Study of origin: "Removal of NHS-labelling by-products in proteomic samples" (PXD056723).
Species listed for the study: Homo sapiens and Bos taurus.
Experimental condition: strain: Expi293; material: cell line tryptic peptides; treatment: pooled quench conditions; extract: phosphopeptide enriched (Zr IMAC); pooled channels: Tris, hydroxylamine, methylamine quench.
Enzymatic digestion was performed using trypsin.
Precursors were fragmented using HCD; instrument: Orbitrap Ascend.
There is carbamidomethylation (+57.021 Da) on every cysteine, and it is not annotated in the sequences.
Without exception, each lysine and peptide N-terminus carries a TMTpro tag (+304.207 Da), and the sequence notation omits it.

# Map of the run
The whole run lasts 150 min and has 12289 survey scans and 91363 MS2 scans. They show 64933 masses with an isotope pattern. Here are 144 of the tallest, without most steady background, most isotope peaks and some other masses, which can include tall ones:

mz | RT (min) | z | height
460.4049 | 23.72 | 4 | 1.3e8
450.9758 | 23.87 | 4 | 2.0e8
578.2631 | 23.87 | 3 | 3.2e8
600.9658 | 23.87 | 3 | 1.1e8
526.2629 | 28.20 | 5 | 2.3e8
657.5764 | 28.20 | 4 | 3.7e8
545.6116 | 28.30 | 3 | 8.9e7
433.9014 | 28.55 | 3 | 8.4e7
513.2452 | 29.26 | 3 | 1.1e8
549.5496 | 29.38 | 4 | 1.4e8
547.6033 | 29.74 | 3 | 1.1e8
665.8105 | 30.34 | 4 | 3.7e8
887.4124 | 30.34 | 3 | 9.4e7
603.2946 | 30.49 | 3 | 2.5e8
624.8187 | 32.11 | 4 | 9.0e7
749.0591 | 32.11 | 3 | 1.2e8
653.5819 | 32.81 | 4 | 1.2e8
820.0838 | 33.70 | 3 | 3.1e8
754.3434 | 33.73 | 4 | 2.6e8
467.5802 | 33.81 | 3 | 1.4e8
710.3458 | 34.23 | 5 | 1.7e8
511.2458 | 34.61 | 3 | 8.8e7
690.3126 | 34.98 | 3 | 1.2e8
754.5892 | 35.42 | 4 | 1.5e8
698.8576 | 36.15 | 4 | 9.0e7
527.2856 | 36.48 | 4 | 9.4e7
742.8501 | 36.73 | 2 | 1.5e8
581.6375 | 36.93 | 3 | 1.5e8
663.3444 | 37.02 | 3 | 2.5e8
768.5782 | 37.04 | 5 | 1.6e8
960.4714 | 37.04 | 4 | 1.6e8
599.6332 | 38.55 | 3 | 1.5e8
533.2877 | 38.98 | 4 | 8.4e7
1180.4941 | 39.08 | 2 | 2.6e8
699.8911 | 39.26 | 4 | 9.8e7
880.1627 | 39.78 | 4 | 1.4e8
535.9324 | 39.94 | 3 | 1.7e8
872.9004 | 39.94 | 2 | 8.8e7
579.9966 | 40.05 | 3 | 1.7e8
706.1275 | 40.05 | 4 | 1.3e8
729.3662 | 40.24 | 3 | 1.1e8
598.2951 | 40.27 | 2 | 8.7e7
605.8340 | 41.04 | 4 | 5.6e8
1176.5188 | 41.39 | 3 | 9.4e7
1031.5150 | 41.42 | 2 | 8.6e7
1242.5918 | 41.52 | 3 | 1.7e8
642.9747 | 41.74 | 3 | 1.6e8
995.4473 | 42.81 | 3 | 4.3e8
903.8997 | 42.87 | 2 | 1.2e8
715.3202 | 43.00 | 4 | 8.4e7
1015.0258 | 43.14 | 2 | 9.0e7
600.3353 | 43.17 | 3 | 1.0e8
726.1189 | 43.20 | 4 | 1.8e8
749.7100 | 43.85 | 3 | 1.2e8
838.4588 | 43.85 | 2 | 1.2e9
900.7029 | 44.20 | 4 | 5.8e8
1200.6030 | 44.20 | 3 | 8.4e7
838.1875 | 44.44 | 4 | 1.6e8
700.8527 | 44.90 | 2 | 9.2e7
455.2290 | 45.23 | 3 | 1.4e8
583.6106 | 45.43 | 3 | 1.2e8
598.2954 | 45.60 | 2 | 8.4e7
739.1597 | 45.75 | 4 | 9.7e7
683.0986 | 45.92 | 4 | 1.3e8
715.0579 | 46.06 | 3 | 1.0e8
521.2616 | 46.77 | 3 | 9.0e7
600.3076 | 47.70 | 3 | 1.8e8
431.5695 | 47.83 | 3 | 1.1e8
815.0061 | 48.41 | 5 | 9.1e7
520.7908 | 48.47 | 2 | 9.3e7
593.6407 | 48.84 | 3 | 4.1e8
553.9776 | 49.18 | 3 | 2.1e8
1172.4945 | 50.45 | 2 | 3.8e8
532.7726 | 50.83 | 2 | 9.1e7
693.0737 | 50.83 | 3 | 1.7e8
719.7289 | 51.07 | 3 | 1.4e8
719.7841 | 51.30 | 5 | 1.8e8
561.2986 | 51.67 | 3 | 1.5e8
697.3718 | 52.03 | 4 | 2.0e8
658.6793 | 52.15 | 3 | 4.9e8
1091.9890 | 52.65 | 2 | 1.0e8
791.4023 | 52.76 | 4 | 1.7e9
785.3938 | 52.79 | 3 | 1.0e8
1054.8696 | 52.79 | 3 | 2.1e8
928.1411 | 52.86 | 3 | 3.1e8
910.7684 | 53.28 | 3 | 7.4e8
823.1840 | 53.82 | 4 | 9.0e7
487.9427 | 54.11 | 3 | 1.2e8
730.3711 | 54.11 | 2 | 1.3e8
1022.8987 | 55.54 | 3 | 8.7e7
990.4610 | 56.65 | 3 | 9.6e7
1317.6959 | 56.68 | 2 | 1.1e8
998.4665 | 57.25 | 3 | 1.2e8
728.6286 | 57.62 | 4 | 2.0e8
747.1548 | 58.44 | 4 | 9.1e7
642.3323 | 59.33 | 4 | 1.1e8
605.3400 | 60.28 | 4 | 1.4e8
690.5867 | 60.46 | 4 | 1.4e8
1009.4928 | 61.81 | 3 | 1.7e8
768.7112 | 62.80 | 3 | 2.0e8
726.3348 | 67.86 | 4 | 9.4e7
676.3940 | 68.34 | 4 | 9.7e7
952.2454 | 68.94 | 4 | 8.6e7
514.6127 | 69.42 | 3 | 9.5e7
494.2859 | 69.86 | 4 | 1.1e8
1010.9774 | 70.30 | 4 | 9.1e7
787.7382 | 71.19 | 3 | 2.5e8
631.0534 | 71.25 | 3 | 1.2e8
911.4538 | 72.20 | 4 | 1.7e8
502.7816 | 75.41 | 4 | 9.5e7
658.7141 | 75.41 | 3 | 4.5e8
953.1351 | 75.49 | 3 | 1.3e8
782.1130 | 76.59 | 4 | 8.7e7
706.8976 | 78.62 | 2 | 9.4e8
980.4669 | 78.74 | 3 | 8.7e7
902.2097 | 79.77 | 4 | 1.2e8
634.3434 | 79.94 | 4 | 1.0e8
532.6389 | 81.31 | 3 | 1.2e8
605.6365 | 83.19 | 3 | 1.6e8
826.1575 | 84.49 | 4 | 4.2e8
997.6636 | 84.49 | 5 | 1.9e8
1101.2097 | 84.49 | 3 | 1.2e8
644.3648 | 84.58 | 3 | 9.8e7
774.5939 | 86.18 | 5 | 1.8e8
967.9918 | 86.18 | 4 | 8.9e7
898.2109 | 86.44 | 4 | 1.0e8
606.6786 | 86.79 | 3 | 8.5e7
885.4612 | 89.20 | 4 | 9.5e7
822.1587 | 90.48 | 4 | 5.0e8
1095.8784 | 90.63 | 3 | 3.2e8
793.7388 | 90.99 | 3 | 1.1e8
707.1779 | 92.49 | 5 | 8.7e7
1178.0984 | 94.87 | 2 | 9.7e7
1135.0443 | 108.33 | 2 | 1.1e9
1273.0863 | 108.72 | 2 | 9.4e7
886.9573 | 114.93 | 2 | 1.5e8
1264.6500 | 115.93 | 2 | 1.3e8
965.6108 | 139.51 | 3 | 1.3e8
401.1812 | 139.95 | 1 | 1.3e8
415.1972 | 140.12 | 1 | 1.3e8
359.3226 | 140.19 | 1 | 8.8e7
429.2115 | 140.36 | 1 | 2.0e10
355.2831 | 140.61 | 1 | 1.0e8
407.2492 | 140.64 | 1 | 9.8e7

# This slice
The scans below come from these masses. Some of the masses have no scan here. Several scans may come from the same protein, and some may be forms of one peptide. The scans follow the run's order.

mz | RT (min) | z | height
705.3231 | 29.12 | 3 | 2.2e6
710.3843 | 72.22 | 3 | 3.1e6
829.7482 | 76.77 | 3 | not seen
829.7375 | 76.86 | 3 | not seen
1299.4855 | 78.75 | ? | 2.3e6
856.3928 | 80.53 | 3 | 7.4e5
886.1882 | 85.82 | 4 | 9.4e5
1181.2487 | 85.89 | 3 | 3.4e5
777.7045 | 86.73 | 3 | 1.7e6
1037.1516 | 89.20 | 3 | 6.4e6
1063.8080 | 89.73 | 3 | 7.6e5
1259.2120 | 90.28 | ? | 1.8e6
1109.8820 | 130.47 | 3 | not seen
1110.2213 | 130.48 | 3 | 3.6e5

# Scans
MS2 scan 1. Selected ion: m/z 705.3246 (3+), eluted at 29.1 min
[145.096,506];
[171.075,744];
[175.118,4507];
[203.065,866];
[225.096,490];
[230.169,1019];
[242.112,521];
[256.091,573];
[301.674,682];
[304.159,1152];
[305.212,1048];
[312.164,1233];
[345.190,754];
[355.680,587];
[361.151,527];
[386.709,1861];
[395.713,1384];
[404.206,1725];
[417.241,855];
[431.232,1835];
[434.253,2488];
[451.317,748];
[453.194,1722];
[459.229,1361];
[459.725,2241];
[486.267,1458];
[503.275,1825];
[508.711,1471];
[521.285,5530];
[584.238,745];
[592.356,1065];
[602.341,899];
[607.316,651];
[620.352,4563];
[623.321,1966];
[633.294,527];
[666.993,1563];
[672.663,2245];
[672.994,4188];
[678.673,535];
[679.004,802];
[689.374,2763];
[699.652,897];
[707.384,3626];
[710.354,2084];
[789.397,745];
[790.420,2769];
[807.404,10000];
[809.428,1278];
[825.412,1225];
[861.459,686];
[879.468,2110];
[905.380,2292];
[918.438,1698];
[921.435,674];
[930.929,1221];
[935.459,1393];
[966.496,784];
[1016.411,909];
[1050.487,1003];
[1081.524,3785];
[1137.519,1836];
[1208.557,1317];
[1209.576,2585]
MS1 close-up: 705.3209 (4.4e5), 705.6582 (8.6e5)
Assignments: 175.118 -> y1, 203.065 -> SD internal, 225.096 -> SH internal, 304.159 -> y2, 305.212 -> tag ion, 312.164 -> y5-H3PO4++, 355.680 -> y6-H3PO4++, 361.151 -> y5++, 404.206 -> y7-H3PO4++, 417.241 -> y3, 434.253 -> b1, 453.194 -> y7++, 486.267 -> y4-H3PO4, 503.275 -> b2-H2O, 508.711 -> y8-NH3++, 521.285 -> b2, 584.238 -> y4, 592.356 -> a3, 602.341 -> b3-H2O, 620.352 -> b3, 623.321 -> y5-H3PO4, 672.663 -> precursor-H3PO4+++, 672.994 -> precursor-H3PO4+++ isotope, 689.374 -> b4-H2O, 699.652 -> precursor-NH3+++, 707.384 -> b4, 710.354 -> y6-H3PO4, 790.420 -> b5-H2O, 807.404 -> y7-H3PO4, 861.459 -> b6-H2O, 879.468 -> b6, 905.380 -> y7, 921.435 -> b15-H3PO4++, 935.459 -> y8-H3PO4, 966.496 -> b7, 1016.411 -> y8-NH3, 1050.487 -> y9-H3PO4, 1081.524 -> b8, 1137.519 -> y10-H3PO4, 1208.557 -> y11-H3PO4, 1209.576 -> b9
First choice: ESVSTASDQPSHS(ph)LER (99%)

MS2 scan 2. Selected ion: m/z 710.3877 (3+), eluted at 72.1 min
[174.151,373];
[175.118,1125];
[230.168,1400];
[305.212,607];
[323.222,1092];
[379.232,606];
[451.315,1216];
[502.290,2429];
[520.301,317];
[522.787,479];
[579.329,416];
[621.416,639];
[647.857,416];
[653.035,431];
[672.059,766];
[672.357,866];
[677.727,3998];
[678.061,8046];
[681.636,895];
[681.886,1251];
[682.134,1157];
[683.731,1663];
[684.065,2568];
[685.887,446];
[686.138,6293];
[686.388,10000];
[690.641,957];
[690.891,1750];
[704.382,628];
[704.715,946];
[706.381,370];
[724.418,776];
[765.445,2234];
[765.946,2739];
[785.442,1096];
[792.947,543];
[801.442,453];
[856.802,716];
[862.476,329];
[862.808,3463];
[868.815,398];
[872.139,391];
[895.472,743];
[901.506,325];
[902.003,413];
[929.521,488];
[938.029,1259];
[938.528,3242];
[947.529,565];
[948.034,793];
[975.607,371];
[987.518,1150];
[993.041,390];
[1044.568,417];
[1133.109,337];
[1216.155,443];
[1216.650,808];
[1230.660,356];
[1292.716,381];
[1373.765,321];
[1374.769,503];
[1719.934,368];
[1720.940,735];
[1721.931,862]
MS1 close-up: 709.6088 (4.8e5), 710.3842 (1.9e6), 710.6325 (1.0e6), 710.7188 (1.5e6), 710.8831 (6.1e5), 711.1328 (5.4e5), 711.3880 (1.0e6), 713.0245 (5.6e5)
Assignments: 305.212 -> tag ion, 451.315 -> y1, 502.290 -> b3-H3PO4, 621.416 -> y3, 677.727 -> precursor-H3PO4+++, 678.061 -> precursor-H3PO4+++ isotope, 686.388 -> b5-H3PO4, 704.382 -> precursor-H2O+++, 704.715 -> precursor-NH3+++, 765.445 -> y12++, 765.946 -> y12++ isotope, 975.607 -> y7
First choice: AGS(ph)PSRDVGPSLGLK (50%) / AGSPSRDVGPS(ph)LGLK (35%) / AGSPS(ph)RDVGPSLGLK (5%)
The site of the modification is ambiguous.

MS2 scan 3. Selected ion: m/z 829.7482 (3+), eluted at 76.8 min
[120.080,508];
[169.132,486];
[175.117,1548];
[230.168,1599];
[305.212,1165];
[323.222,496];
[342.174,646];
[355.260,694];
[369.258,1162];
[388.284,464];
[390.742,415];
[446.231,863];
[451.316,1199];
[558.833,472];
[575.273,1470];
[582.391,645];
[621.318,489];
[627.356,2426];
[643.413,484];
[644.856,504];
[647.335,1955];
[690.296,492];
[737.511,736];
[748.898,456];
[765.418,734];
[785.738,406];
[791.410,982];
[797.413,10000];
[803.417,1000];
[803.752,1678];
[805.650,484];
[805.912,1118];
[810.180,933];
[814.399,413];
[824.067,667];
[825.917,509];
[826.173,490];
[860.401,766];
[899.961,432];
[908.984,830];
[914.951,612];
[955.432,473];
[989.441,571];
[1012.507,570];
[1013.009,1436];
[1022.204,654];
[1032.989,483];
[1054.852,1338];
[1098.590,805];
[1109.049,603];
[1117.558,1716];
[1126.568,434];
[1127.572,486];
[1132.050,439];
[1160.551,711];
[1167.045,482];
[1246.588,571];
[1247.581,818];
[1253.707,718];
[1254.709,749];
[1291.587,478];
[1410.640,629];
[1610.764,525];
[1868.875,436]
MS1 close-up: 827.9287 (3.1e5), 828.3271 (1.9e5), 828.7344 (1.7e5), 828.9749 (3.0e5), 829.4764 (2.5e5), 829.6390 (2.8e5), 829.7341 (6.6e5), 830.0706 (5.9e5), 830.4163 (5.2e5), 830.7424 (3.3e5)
Assignments: 175.117 -> y1, 305.212 -> tag ion, 342.174 -> y3-NH3, 390.742 -> b4-H3PO4++, 446.231 -> y4, 575.273 -> y5, 621.318 -> b7++, 643.413 -> b3-H3PO4, 690.296 -> y6, 765.418 -> b11-H3PO4++, 814.399 -> b11++, 824.067 -> precursor-NH3+++, 860.401 -> y8, 989.441 -> y9, 1246.588 -> y12, 1247.581 -> y12 isotope, 1610.764 -> b11-NH3
First choice: RIS(ph)HSLYSGIEGLDESPSR (75%) / RISHS(ph)LYSGIEGLDESPSR (10%) / none of these (15%)
The site of the modification is ambiguous.

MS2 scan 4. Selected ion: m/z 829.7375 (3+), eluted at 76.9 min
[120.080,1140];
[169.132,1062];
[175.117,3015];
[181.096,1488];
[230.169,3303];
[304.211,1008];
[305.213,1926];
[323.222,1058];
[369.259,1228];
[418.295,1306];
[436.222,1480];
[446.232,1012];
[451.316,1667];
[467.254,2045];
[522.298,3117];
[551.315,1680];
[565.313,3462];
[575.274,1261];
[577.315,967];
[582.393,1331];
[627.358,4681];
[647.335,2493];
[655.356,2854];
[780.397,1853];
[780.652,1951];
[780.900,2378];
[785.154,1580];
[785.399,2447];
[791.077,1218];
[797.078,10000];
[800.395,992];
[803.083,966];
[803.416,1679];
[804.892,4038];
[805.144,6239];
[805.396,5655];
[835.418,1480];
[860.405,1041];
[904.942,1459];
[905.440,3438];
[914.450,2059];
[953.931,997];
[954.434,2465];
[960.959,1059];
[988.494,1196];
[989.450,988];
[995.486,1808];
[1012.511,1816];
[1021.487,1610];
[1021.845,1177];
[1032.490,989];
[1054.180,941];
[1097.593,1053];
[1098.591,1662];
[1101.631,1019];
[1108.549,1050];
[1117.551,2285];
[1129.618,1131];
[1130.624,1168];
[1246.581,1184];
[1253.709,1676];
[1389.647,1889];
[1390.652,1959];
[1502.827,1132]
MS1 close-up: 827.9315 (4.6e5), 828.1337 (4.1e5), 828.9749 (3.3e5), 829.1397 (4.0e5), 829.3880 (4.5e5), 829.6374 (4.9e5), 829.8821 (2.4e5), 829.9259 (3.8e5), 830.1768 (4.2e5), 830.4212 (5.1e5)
Assignments: 175.117 -> y1, 305.213 -> tag ion, 446.232 -> y4, 575.274 -> y5, 797.078 -> precursor-H3PO4+++, 805.396 -> b11-H2O++, 860.405 -> y8, 989.450 -> y9, 1021.487 -> b15++, 1246.581 -> y12
First choice: RISHSLY(ph)SGIEGLDESPSR (65%) / RISHS(ph)LYSGIEGLDESPSR (20%) / RIS(ph)HSLYSGIEGLDESPSR (5%)
The site of the modification is ambiguous.

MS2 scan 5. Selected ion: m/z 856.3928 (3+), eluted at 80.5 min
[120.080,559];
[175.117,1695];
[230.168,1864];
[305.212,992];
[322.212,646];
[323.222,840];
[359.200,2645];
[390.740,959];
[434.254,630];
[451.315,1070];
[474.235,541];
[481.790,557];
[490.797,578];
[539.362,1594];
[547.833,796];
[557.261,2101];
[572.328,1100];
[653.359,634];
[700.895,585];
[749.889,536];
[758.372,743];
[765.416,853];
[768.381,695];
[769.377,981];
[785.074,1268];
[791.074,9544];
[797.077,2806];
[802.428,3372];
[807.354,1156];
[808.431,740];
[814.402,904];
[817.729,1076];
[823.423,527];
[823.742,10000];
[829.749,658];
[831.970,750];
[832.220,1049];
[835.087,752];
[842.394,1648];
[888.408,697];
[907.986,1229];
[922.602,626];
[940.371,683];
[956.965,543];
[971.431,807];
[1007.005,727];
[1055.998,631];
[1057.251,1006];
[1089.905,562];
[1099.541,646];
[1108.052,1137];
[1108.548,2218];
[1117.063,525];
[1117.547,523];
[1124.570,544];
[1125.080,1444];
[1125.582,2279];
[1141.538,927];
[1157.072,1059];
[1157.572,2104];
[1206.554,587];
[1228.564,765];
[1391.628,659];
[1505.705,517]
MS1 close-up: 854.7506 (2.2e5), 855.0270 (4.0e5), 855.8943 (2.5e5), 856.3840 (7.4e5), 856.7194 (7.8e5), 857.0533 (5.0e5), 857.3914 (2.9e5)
Assignments: 175.117 -> y1, 305.212 -> tag ion, 322.212 -> b3-H3PO4++, 359.200 -> y3, 390.740 -> b4-H3PO4++, 434.254 -> b5-H3PO4++, 474.235 -> b5-H2O++, 490.797 -> b6-H3PO4++, 557.261 -> y5-H3PO4, 572.328 -> b7-H3PO4++, 700.895 -> b10-H3PO4++, 749.889 -> b10++, 765.416 -> b11-H3PO4++, 814.402 -> b11++, 823.742 -> precursor-H3PO4+++, 842.394 -> y8-H3PO4, 907.986 -> b14-H3PO4++, 940.371 -> y8, 956.965 -> b14++, 971.431 -> y9-H3PO4, 1055.998 -> b16-H3PO4++, 1141.538 -> y11-H3PO4, 1228.564 -> y12-H3PO4, 1391.628 -> y13-H3PO4
First choice: RIS(ph)HSLYSGIEGLDES(ph)PSR (95%)

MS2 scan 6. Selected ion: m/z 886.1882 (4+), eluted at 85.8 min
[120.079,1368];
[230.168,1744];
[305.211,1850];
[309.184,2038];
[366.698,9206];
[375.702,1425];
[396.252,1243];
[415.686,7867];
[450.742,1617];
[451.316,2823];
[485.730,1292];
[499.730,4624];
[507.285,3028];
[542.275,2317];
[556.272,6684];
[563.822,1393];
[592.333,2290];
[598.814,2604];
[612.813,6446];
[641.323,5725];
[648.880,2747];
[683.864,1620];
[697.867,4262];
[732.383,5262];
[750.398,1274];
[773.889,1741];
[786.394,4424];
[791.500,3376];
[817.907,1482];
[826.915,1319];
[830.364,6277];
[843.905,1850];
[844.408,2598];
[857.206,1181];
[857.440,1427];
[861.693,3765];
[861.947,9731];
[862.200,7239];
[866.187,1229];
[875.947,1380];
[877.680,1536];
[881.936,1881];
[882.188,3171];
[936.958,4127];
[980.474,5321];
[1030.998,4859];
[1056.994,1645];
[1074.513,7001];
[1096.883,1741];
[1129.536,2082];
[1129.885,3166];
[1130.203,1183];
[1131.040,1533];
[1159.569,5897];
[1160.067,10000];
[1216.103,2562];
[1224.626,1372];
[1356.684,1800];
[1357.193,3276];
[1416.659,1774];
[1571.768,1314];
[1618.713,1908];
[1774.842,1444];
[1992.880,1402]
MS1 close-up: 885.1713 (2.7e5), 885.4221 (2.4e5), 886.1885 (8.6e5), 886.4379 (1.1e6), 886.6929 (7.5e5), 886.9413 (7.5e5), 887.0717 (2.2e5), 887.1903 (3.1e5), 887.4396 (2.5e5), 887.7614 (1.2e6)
Assignments: 120.079 -> F immonium, 305.211 -> tag ion, 309.184 -> b3-H3PO4++, 366.698 -> b4-H3PO4++, 396.252 -> y4++, 415.686 -> b4++, 450.742 -> b6-H3PO4++, 451.316 -> y1, 499.730 -> b6++, 507.285 -> b7-H3PO4++, 556.272 -> b7++, 563.822 -> b8-H3PO4++, 592.333 -> b9-H3PO4++, 612.813 -> b8++, 641.323 -> b9++, 648.880 -> b10-H3PO4++, 697.867 -> b10++, 732.383 -> b4-H3PO4, 786.394 -> y11++, 791.500 -> y4, 826.915 -> b13-NH3++, 830.364 -> b4, 843.905 -> y12++, 844.408 -> y12++ isotope, 861.693 -> precursor-H3PO4++++, 861.947 -> precursor-H3PO4++++ isotope, 862.200 -> precursor-H3PO4++++ 2nd isotope, 875.947 -> b14-H2O++, 881.936 -> precursor-NH3++++, 882.188 -> precursor-NH3++++ isotope, 936.958 -> y14++, 980.474 -> y15++, 1030.998 -> y16++, 1074.513 -> y17++, 1159.569 -> y19++, 1160.067 -> y19++ isotope, 1216.103 -> y20++, 1224.626 -> b8, 1356.684 -> y23++, 1357.193 -> y23++ isotope
First choice: RS(ph)SDPALIGLSTSVSDSNFSSEEPSRK (70%) / RSS(ph)DPALIGLSTSVSDSNFSSEEPSRK (30%)
The site of the modification is ambiguous.

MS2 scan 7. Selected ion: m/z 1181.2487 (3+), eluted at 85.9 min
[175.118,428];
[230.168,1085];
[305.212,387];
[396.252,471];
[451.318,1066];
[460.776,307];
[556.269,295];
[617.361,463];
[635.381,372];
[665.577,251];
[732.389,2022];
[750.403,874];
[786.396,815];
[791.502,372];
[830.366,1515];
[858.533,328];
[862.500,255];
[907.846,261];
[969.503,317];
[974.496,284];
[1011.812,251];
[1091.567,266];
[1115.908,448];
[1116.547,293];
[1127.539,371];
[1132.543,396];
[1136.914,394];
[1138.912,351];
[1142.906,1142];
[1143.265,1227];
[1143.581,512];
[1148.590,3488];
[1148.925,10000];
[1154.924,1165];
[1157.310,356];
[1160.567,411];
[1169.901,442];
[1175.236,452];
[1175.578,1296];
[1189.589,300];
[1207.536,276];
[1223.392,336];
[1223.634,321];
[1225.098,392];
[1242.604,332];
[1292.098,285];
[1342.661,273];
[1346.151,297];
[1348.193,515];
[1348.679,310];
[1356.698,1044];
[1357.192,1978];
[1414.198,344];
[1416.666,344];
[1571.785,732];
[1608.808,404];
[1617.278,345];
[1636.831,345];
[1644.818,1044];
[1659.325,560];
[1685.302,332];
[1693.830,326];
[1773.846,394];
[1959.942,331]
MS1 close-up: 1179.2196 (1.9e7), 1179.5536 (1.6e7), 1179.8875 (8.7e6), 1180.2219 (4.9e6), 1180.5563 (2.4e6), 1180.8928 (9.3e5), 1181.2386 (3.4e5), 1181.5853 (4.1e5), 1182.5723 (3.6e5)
Assignments: 305.212 -> tag ion, 396.252 -> y4++, 451.318 -> y1, 460.776 -> y5++, 556.269 -> b7++, 617.361 -> b3-H3PO4, 732.389 -> b4-H3PO4, 786.396 -> y11++, 791.502 -> y4, 830.366 -> b4, 1148.590 -> precursor-H3PO4+++, 1148.925 -> precursor-H3PO4+++ isotope, 1175.236 -> precursor-H2O+++, 1175.578 -> precursor-NH3+++, 1223.634 -> y8, 1348.193 -> y23-NH3++, 1356.698 -> y23++, 1357.192 -> y23++ isotope, 1414.198 -> y24++, 1571.785 -> y11, 1773.846 -> y13, 1959.942 -> y15
First choice: RS(ph)SDPALIGLSTSVSDSNFSSEEPSRK (45%) / RSS(ph)DPALIGLSTSVSDSNFSSEEPSRK (40%)
The site of the modification is ambiguous.

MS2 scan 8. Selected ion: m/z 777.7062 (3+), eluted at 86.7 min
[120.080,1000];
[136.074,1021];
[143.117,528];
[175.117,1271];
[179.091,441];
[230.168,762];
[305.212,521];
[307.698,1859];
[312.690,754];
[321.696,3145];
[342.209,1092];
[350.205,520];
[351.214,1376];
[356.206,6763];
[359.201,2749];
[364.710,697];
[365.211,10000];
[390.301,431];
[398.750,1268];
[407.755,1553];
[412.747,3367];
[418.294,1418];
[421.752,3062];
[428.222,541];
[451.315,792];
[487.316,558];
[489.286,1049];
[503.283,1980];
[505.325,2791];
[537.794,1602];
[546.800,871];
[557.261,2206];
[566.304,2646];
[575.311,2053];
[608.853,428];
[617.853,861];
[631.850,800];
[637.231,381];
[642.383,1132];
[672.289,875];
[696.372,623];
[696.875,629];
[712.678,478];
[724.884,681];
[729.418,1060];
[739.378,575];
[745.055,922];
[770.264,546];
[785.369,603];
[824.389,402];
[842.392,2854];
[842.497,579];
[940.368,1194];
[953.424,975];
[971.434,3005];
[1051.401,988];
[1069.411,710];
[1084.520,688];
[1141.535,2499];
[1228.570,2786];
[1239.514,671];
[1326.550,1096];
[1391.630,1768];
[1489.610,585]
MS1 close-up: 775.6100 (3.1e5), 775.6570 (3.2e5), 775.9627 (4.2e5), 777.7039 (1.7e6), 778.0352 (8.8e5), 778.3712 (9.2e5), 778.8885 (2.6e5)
Against scan 5, this peptide measures about 236.06 Da lighter. Recurring here: that scan's y1, y3 and y8. Shifted by that mass, divided by the ion's charge: that scan's b10++ to 631.850 (b9++ here), b11++ to 696.372 (b10++ here).
Assignments: 136.074 -> Y immonium, 175.117 -> y1, 305.212 -> tag ion, 312.690 -> b3-H2O++, 321.696 -> b3++, 356.206 -> b4-H2O++, 359.201 -> y3, 365.211 -> b4++, 390.301 -> a1, 412.747 -> b5-H2O++, 418.294 -> b1, 421.752 -> b5++, 428.222 -> y4-H3PO4, 487.316 -> b2-H2O, 503.283 -> b6++, 505.325 -> b2, 537.794 -> b7-H2O++, 546.800 -> b7++, 557.261 -> y5-H3PO4, 566.304 -> b8-H2O++, 575.311 -> b8++, 631.850 -> b9++, 637.231 -> y5-H2O, 642.383 -> b3, 672.289 -> y6-H3PO4, 696.372 -> b10++, 696.875 -> b10++ isotope, 724.884 -> b11++, 729.418 -> b4, 770.264 -> y6, 785.369 -> y7-H3PO4, 842.392 -> y8-H3PO4, 842.497 -> b5, 940.368 -> y8, 971.434 -> y9-H3PO4, 1051.401 -> y9-H2O, 1069.411 -> y9, 1084.520 -> y10-H3PO4, 1141.535 -> y11-H3PO4, 1228.570 -> y12-H3PO4, 1239.514 -> y11, 1326.550 -> y12, 1391.630 -> y13-H3PO4, 1489.610 -> y13
First choice: ISHSLYSGIEGLDES(ph)PSR (98%)

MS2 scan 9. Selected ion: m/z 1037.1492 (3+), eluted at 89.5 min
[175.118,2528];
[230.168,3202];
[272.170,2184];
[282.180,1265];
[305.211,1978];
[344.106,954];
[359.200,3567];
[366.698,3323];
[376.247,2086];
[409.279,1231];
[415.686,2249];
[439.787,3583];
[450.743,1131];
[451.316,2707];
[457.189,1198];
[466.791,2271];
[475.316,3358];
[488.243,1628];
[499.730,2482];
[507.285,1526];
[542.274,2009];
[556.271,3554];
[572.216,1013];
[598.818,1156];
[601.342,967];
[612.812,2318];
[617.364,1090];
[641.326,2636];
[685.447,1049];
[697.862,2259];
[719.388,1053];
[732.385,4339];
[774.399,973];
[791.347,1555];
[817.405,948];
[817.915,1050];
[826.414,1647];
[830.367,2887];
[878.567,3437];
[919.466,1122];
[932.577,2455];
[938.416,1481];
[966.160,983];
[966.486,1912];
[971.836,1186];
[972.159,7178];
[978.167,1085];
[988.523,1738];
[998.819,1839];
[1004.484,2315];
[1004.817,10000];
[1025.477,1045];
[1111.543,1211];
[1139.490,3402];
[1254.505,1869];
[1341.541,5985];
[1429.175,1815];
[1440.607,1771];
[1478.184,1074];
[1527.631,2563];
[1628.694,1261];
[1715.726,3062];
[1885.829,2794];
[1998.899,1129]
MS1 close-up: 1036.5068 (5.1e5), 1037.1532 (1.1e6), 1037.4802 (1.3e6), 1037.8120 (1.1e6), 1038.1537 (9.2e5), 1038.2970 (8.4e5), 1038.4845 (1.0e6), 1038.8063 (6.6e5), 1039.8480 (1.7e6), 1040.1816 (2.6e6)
Assignments: 175.118 -> y1, 282.180 -> PAL internal, 305.211 -> tag ion, 359.200 -> y3, 366.698 -> b4-H3PO4++, 415.686 -> b4++, 450.743 -> b6-H3PO4++, 488.243 -> y4, 499.730 -> b6++, 507.285 -> b7-H3PO4++, 556.271 -> b7++, 612.812 -> b8++, 617.364 -> b3-H3PO4, 641.326 -> b9++, 697.862 -> b10++, 732.385 -> b4-H3PO4, 791.347 -> y7, 826.414 -> b13-H2O++, 830.367 -> b4, 919.466 -> b15-H2O++, 938.416 -> y8, 1004.484 -> precursor-H3PO4+++, 1111.543 -> b7, 1139.490 -> y10, 1254.505 -> y11, 1341.541 -> y12, 1440.607 -> y13, 1527.631 -> y14, 1628.694 -> y15, 1715.726 -> y16, 1885.829 -> y18, 1998.899 -> y19
First choice: RS(ph)SDPALIGLSTSVSDSNFSSEEPSR (55%) / RSS(ph)DPALIGLSTSVSDSNFSSEEPSR (45%)
The site of the modification is ambiguous.

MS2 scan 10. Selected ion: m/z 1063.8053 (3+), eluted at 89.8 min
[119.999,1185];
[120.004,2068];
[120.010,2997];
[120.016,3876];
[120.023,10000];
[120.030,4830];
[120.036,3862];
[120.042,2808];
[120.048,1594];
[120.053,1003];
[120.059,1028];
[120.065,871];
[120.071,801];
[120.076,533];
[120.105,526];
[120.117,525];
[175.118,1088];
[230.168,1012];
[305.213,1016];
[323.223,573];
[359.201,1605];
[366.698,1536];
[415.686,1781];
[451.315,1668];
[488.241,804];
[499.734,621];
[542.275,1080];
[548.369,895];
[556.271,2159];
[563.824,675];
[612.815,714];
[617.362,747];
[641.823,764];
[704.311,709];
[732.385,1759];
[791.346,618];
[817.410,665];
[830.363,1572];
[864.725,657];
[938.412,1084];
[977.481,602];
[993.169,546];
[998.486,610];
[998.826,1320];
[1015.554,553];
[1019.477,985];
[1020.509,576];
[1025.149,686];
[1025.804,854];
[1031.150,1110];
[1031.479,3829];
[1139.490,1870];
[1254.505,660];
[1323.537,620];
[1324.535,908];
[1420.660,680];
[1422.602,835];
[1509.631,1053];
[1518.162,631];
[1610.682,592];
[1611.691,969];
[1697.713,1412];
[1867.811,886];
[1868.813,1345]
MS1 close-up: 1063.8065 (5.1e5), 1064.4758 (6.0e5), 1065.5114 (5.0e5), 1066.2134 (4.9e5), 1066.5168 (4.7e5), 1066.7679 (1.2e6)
Assignments: 175.118 -> y1, 305.213 -> tag ion, 359.201 -> y3, 366.698 -> b4-H3PO4++, 415.686 -> b4++, 488.241 -> y4, 499.734 -> b6++, 556.271 -> b7++, 563.824 -> b8-H3PO4++, 612.815 -> b8++, 617.362 -> b3-H3PO4, 704.311 -> y6, 732.385 -> b4-H3PO4, 791.346 -> y7, 830.363 -> b4, 938.412 -> y8, 1031.150 -> precursor-H3PO4+++, 1031.479 -> precursor-H3PO4+++ isotope, 1139.490 -> y10, 1254.505 -> y11, 1323.537 -> y12-H3PO4, 1324.535 -> y12-H3PO4 isotope, 1422.602 -> y13-H3PO4, 1509.631 -> y14-H3PO4, 1610.682 -> y15-H3PO4, 1611.691 -> y15-H3PO4 isotope, 1697.713 -> y16-H3PO4, 1867.811 -> y18-H3PO4, 1868.813 -> y18-H3PO4 isotope
First choice: RS(ph)SDPALIGLSTSVS(ph)DSNFSSEEPSR (50%) / RSS(ph)DPALIGLSTSVS(ph)DSNFSSEEPSR (45%)
The site of the modification is ambiguous.

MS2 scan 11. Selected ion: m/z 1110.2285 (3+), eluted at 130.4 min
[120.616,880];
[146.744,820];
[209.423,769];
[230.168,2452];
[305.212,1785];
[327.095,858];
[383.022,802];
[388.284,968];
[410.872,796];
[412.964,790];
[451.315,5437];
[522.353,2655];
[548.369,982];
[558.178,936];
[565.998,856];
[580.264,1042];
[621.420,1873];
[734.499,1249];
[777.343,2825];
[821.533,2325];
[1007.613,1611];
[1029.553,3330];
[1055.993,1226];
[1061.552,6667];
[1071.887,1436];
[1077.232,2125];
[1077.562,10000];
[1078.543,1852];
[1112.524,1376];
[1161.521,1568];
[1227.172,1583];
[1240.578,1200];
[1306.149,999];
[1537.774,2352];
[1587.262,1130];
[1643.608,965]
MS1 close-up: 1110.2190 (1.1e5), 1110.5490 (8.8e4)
Assignments: 305.212 -> tag ion, 451.315 -> y1, 522.353 -> y2, 580.264 -> b2, 621.420 -> y3, 734.499 -> y4, 777.343 -> b5-H3PO4, 821.533 -> y5, 1007.613 -> y6, 1077.232 -> precursor-H3PO4+++, 1077.562 -> precursor-H3PO4+++ isotope, 1227.172 -> y17++
First choice: CDAGS(ph)PSKDSAAEENLWSLVAK isolated at M+1 (75%) / CDAGS(ph)PSKDSAAEEN(deam)LWSLVAK (10%) / none of these (15%)
The 1 Da shift has two readings: isotope or deamidation.

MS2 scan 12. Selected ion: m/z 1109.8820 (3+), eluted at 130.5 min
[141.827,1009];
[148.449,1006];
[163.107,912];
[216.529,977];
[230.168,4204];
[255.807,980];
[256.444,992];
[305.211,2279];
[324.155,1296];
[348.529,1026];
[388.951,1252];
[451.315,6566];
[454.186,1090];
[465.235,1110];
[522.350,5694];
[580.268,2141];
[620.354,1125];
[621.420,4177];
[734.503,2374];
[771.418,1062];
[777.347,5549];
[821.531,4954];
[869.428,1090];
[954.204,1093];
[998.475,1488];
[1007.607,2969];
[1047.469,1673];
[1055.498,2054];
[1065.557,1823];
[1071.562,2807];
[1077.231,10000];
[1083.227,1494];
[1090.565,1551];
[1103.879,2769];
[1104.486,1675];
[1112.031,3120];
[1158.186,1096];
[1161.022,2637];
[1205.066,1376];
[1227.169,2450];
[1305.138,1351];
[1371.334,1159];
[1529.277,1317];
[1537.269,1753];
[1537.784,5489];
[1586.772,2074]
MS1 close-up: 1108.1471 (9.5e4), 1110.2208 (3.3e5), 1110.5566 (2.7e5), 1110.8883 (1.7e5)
Assignments: 305.211 -> tag ion, 451.315 -> y1, 465.235 -> b1, 522.350 -> y2, 580.268 -> b2, 621.420 -> y3, 734.503 -> y4, 777.347 -> b5-H3PO4, 821.531 -> y5, 869.428 -> b12-H3PO4++, 998.475 -> b14-H3PO4++, 1007.607 -> y6, 1047.469 -> b14++, 1055.498 -> b15-H3PO4++, 1077.231 -> precursor-H3PO4+++, 1103.879 -> precursor-H2O+++, 1104.486 -> b15++, 1112.031 -> b16-H3PO4++, 1161.022 -> b16++, 1205.066 -> b17-H3PO4++, 1227.169 -> y17++, 1305.138 -> b19-H3PO4++
First choice: CDAGS(ph)PSKDSAAEENLWSLVAK (98%)

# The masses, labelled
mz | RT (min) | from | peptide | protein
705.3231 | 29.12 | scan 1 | ESVSTASDQPSHS(ph)LER | PARD3
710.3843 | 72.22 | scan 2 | AGS(ph)PSRDVGPSLGLK (site uncertain) | PARD3
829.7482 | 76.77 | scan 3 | RIS(ph)HSLYSGIEGLDESPSR (site uncertain) | PARD3
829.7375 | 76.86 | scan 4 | RISHSLY(ph)SGIEGLDESPSR (site uncertain) | PARD3
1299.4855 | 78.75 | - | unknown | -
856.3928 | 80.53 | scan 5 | RIS(ph)HSLYSGIEGLDES(ph)PSR | PARD3
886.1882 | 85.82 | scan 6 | RS(ph)SDPALIGLSTSVSDSNFSSEEPSRK (site uncertain) | PARD3
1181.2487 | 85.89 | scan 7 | RS(ph)SDPALIGLSTSVSDSNFSSEEPSRK (site uncertain) | PARD3
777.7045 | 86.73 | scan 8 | ISHSLYSGIEGLDES(ph)PSR | PARD3
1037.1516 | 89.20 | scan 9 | RS(ph)SDPALIGLSTSVSDSNFSSEEPSR (site uncertain) | PARD3
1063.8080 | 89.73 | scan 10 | RS(ph)SDPALIGLSTSVS(ph)DSNFSSEEPSR (site uncertain) | PARD3
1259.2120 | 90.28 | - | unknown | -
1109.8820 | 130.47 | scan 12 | CDAGS(ph)PSKDSAAEENLWSLVAK | ZBED4
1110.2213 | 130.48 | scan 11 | CDAGS(ph)PSKDSAAEENLWSLVAK isolated at M+1 (uncertain) | ZBED4

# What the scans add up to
- Scans 1, 2, 3, 4, 5, 6, 7, 8, 9 and 10: 6 peptides of Partitioning defective 3 homolog (PARD3, Q8TEW0). These scans cover residues 142-168, 713-731, 871-885 and 961-976 of its 1356 residues.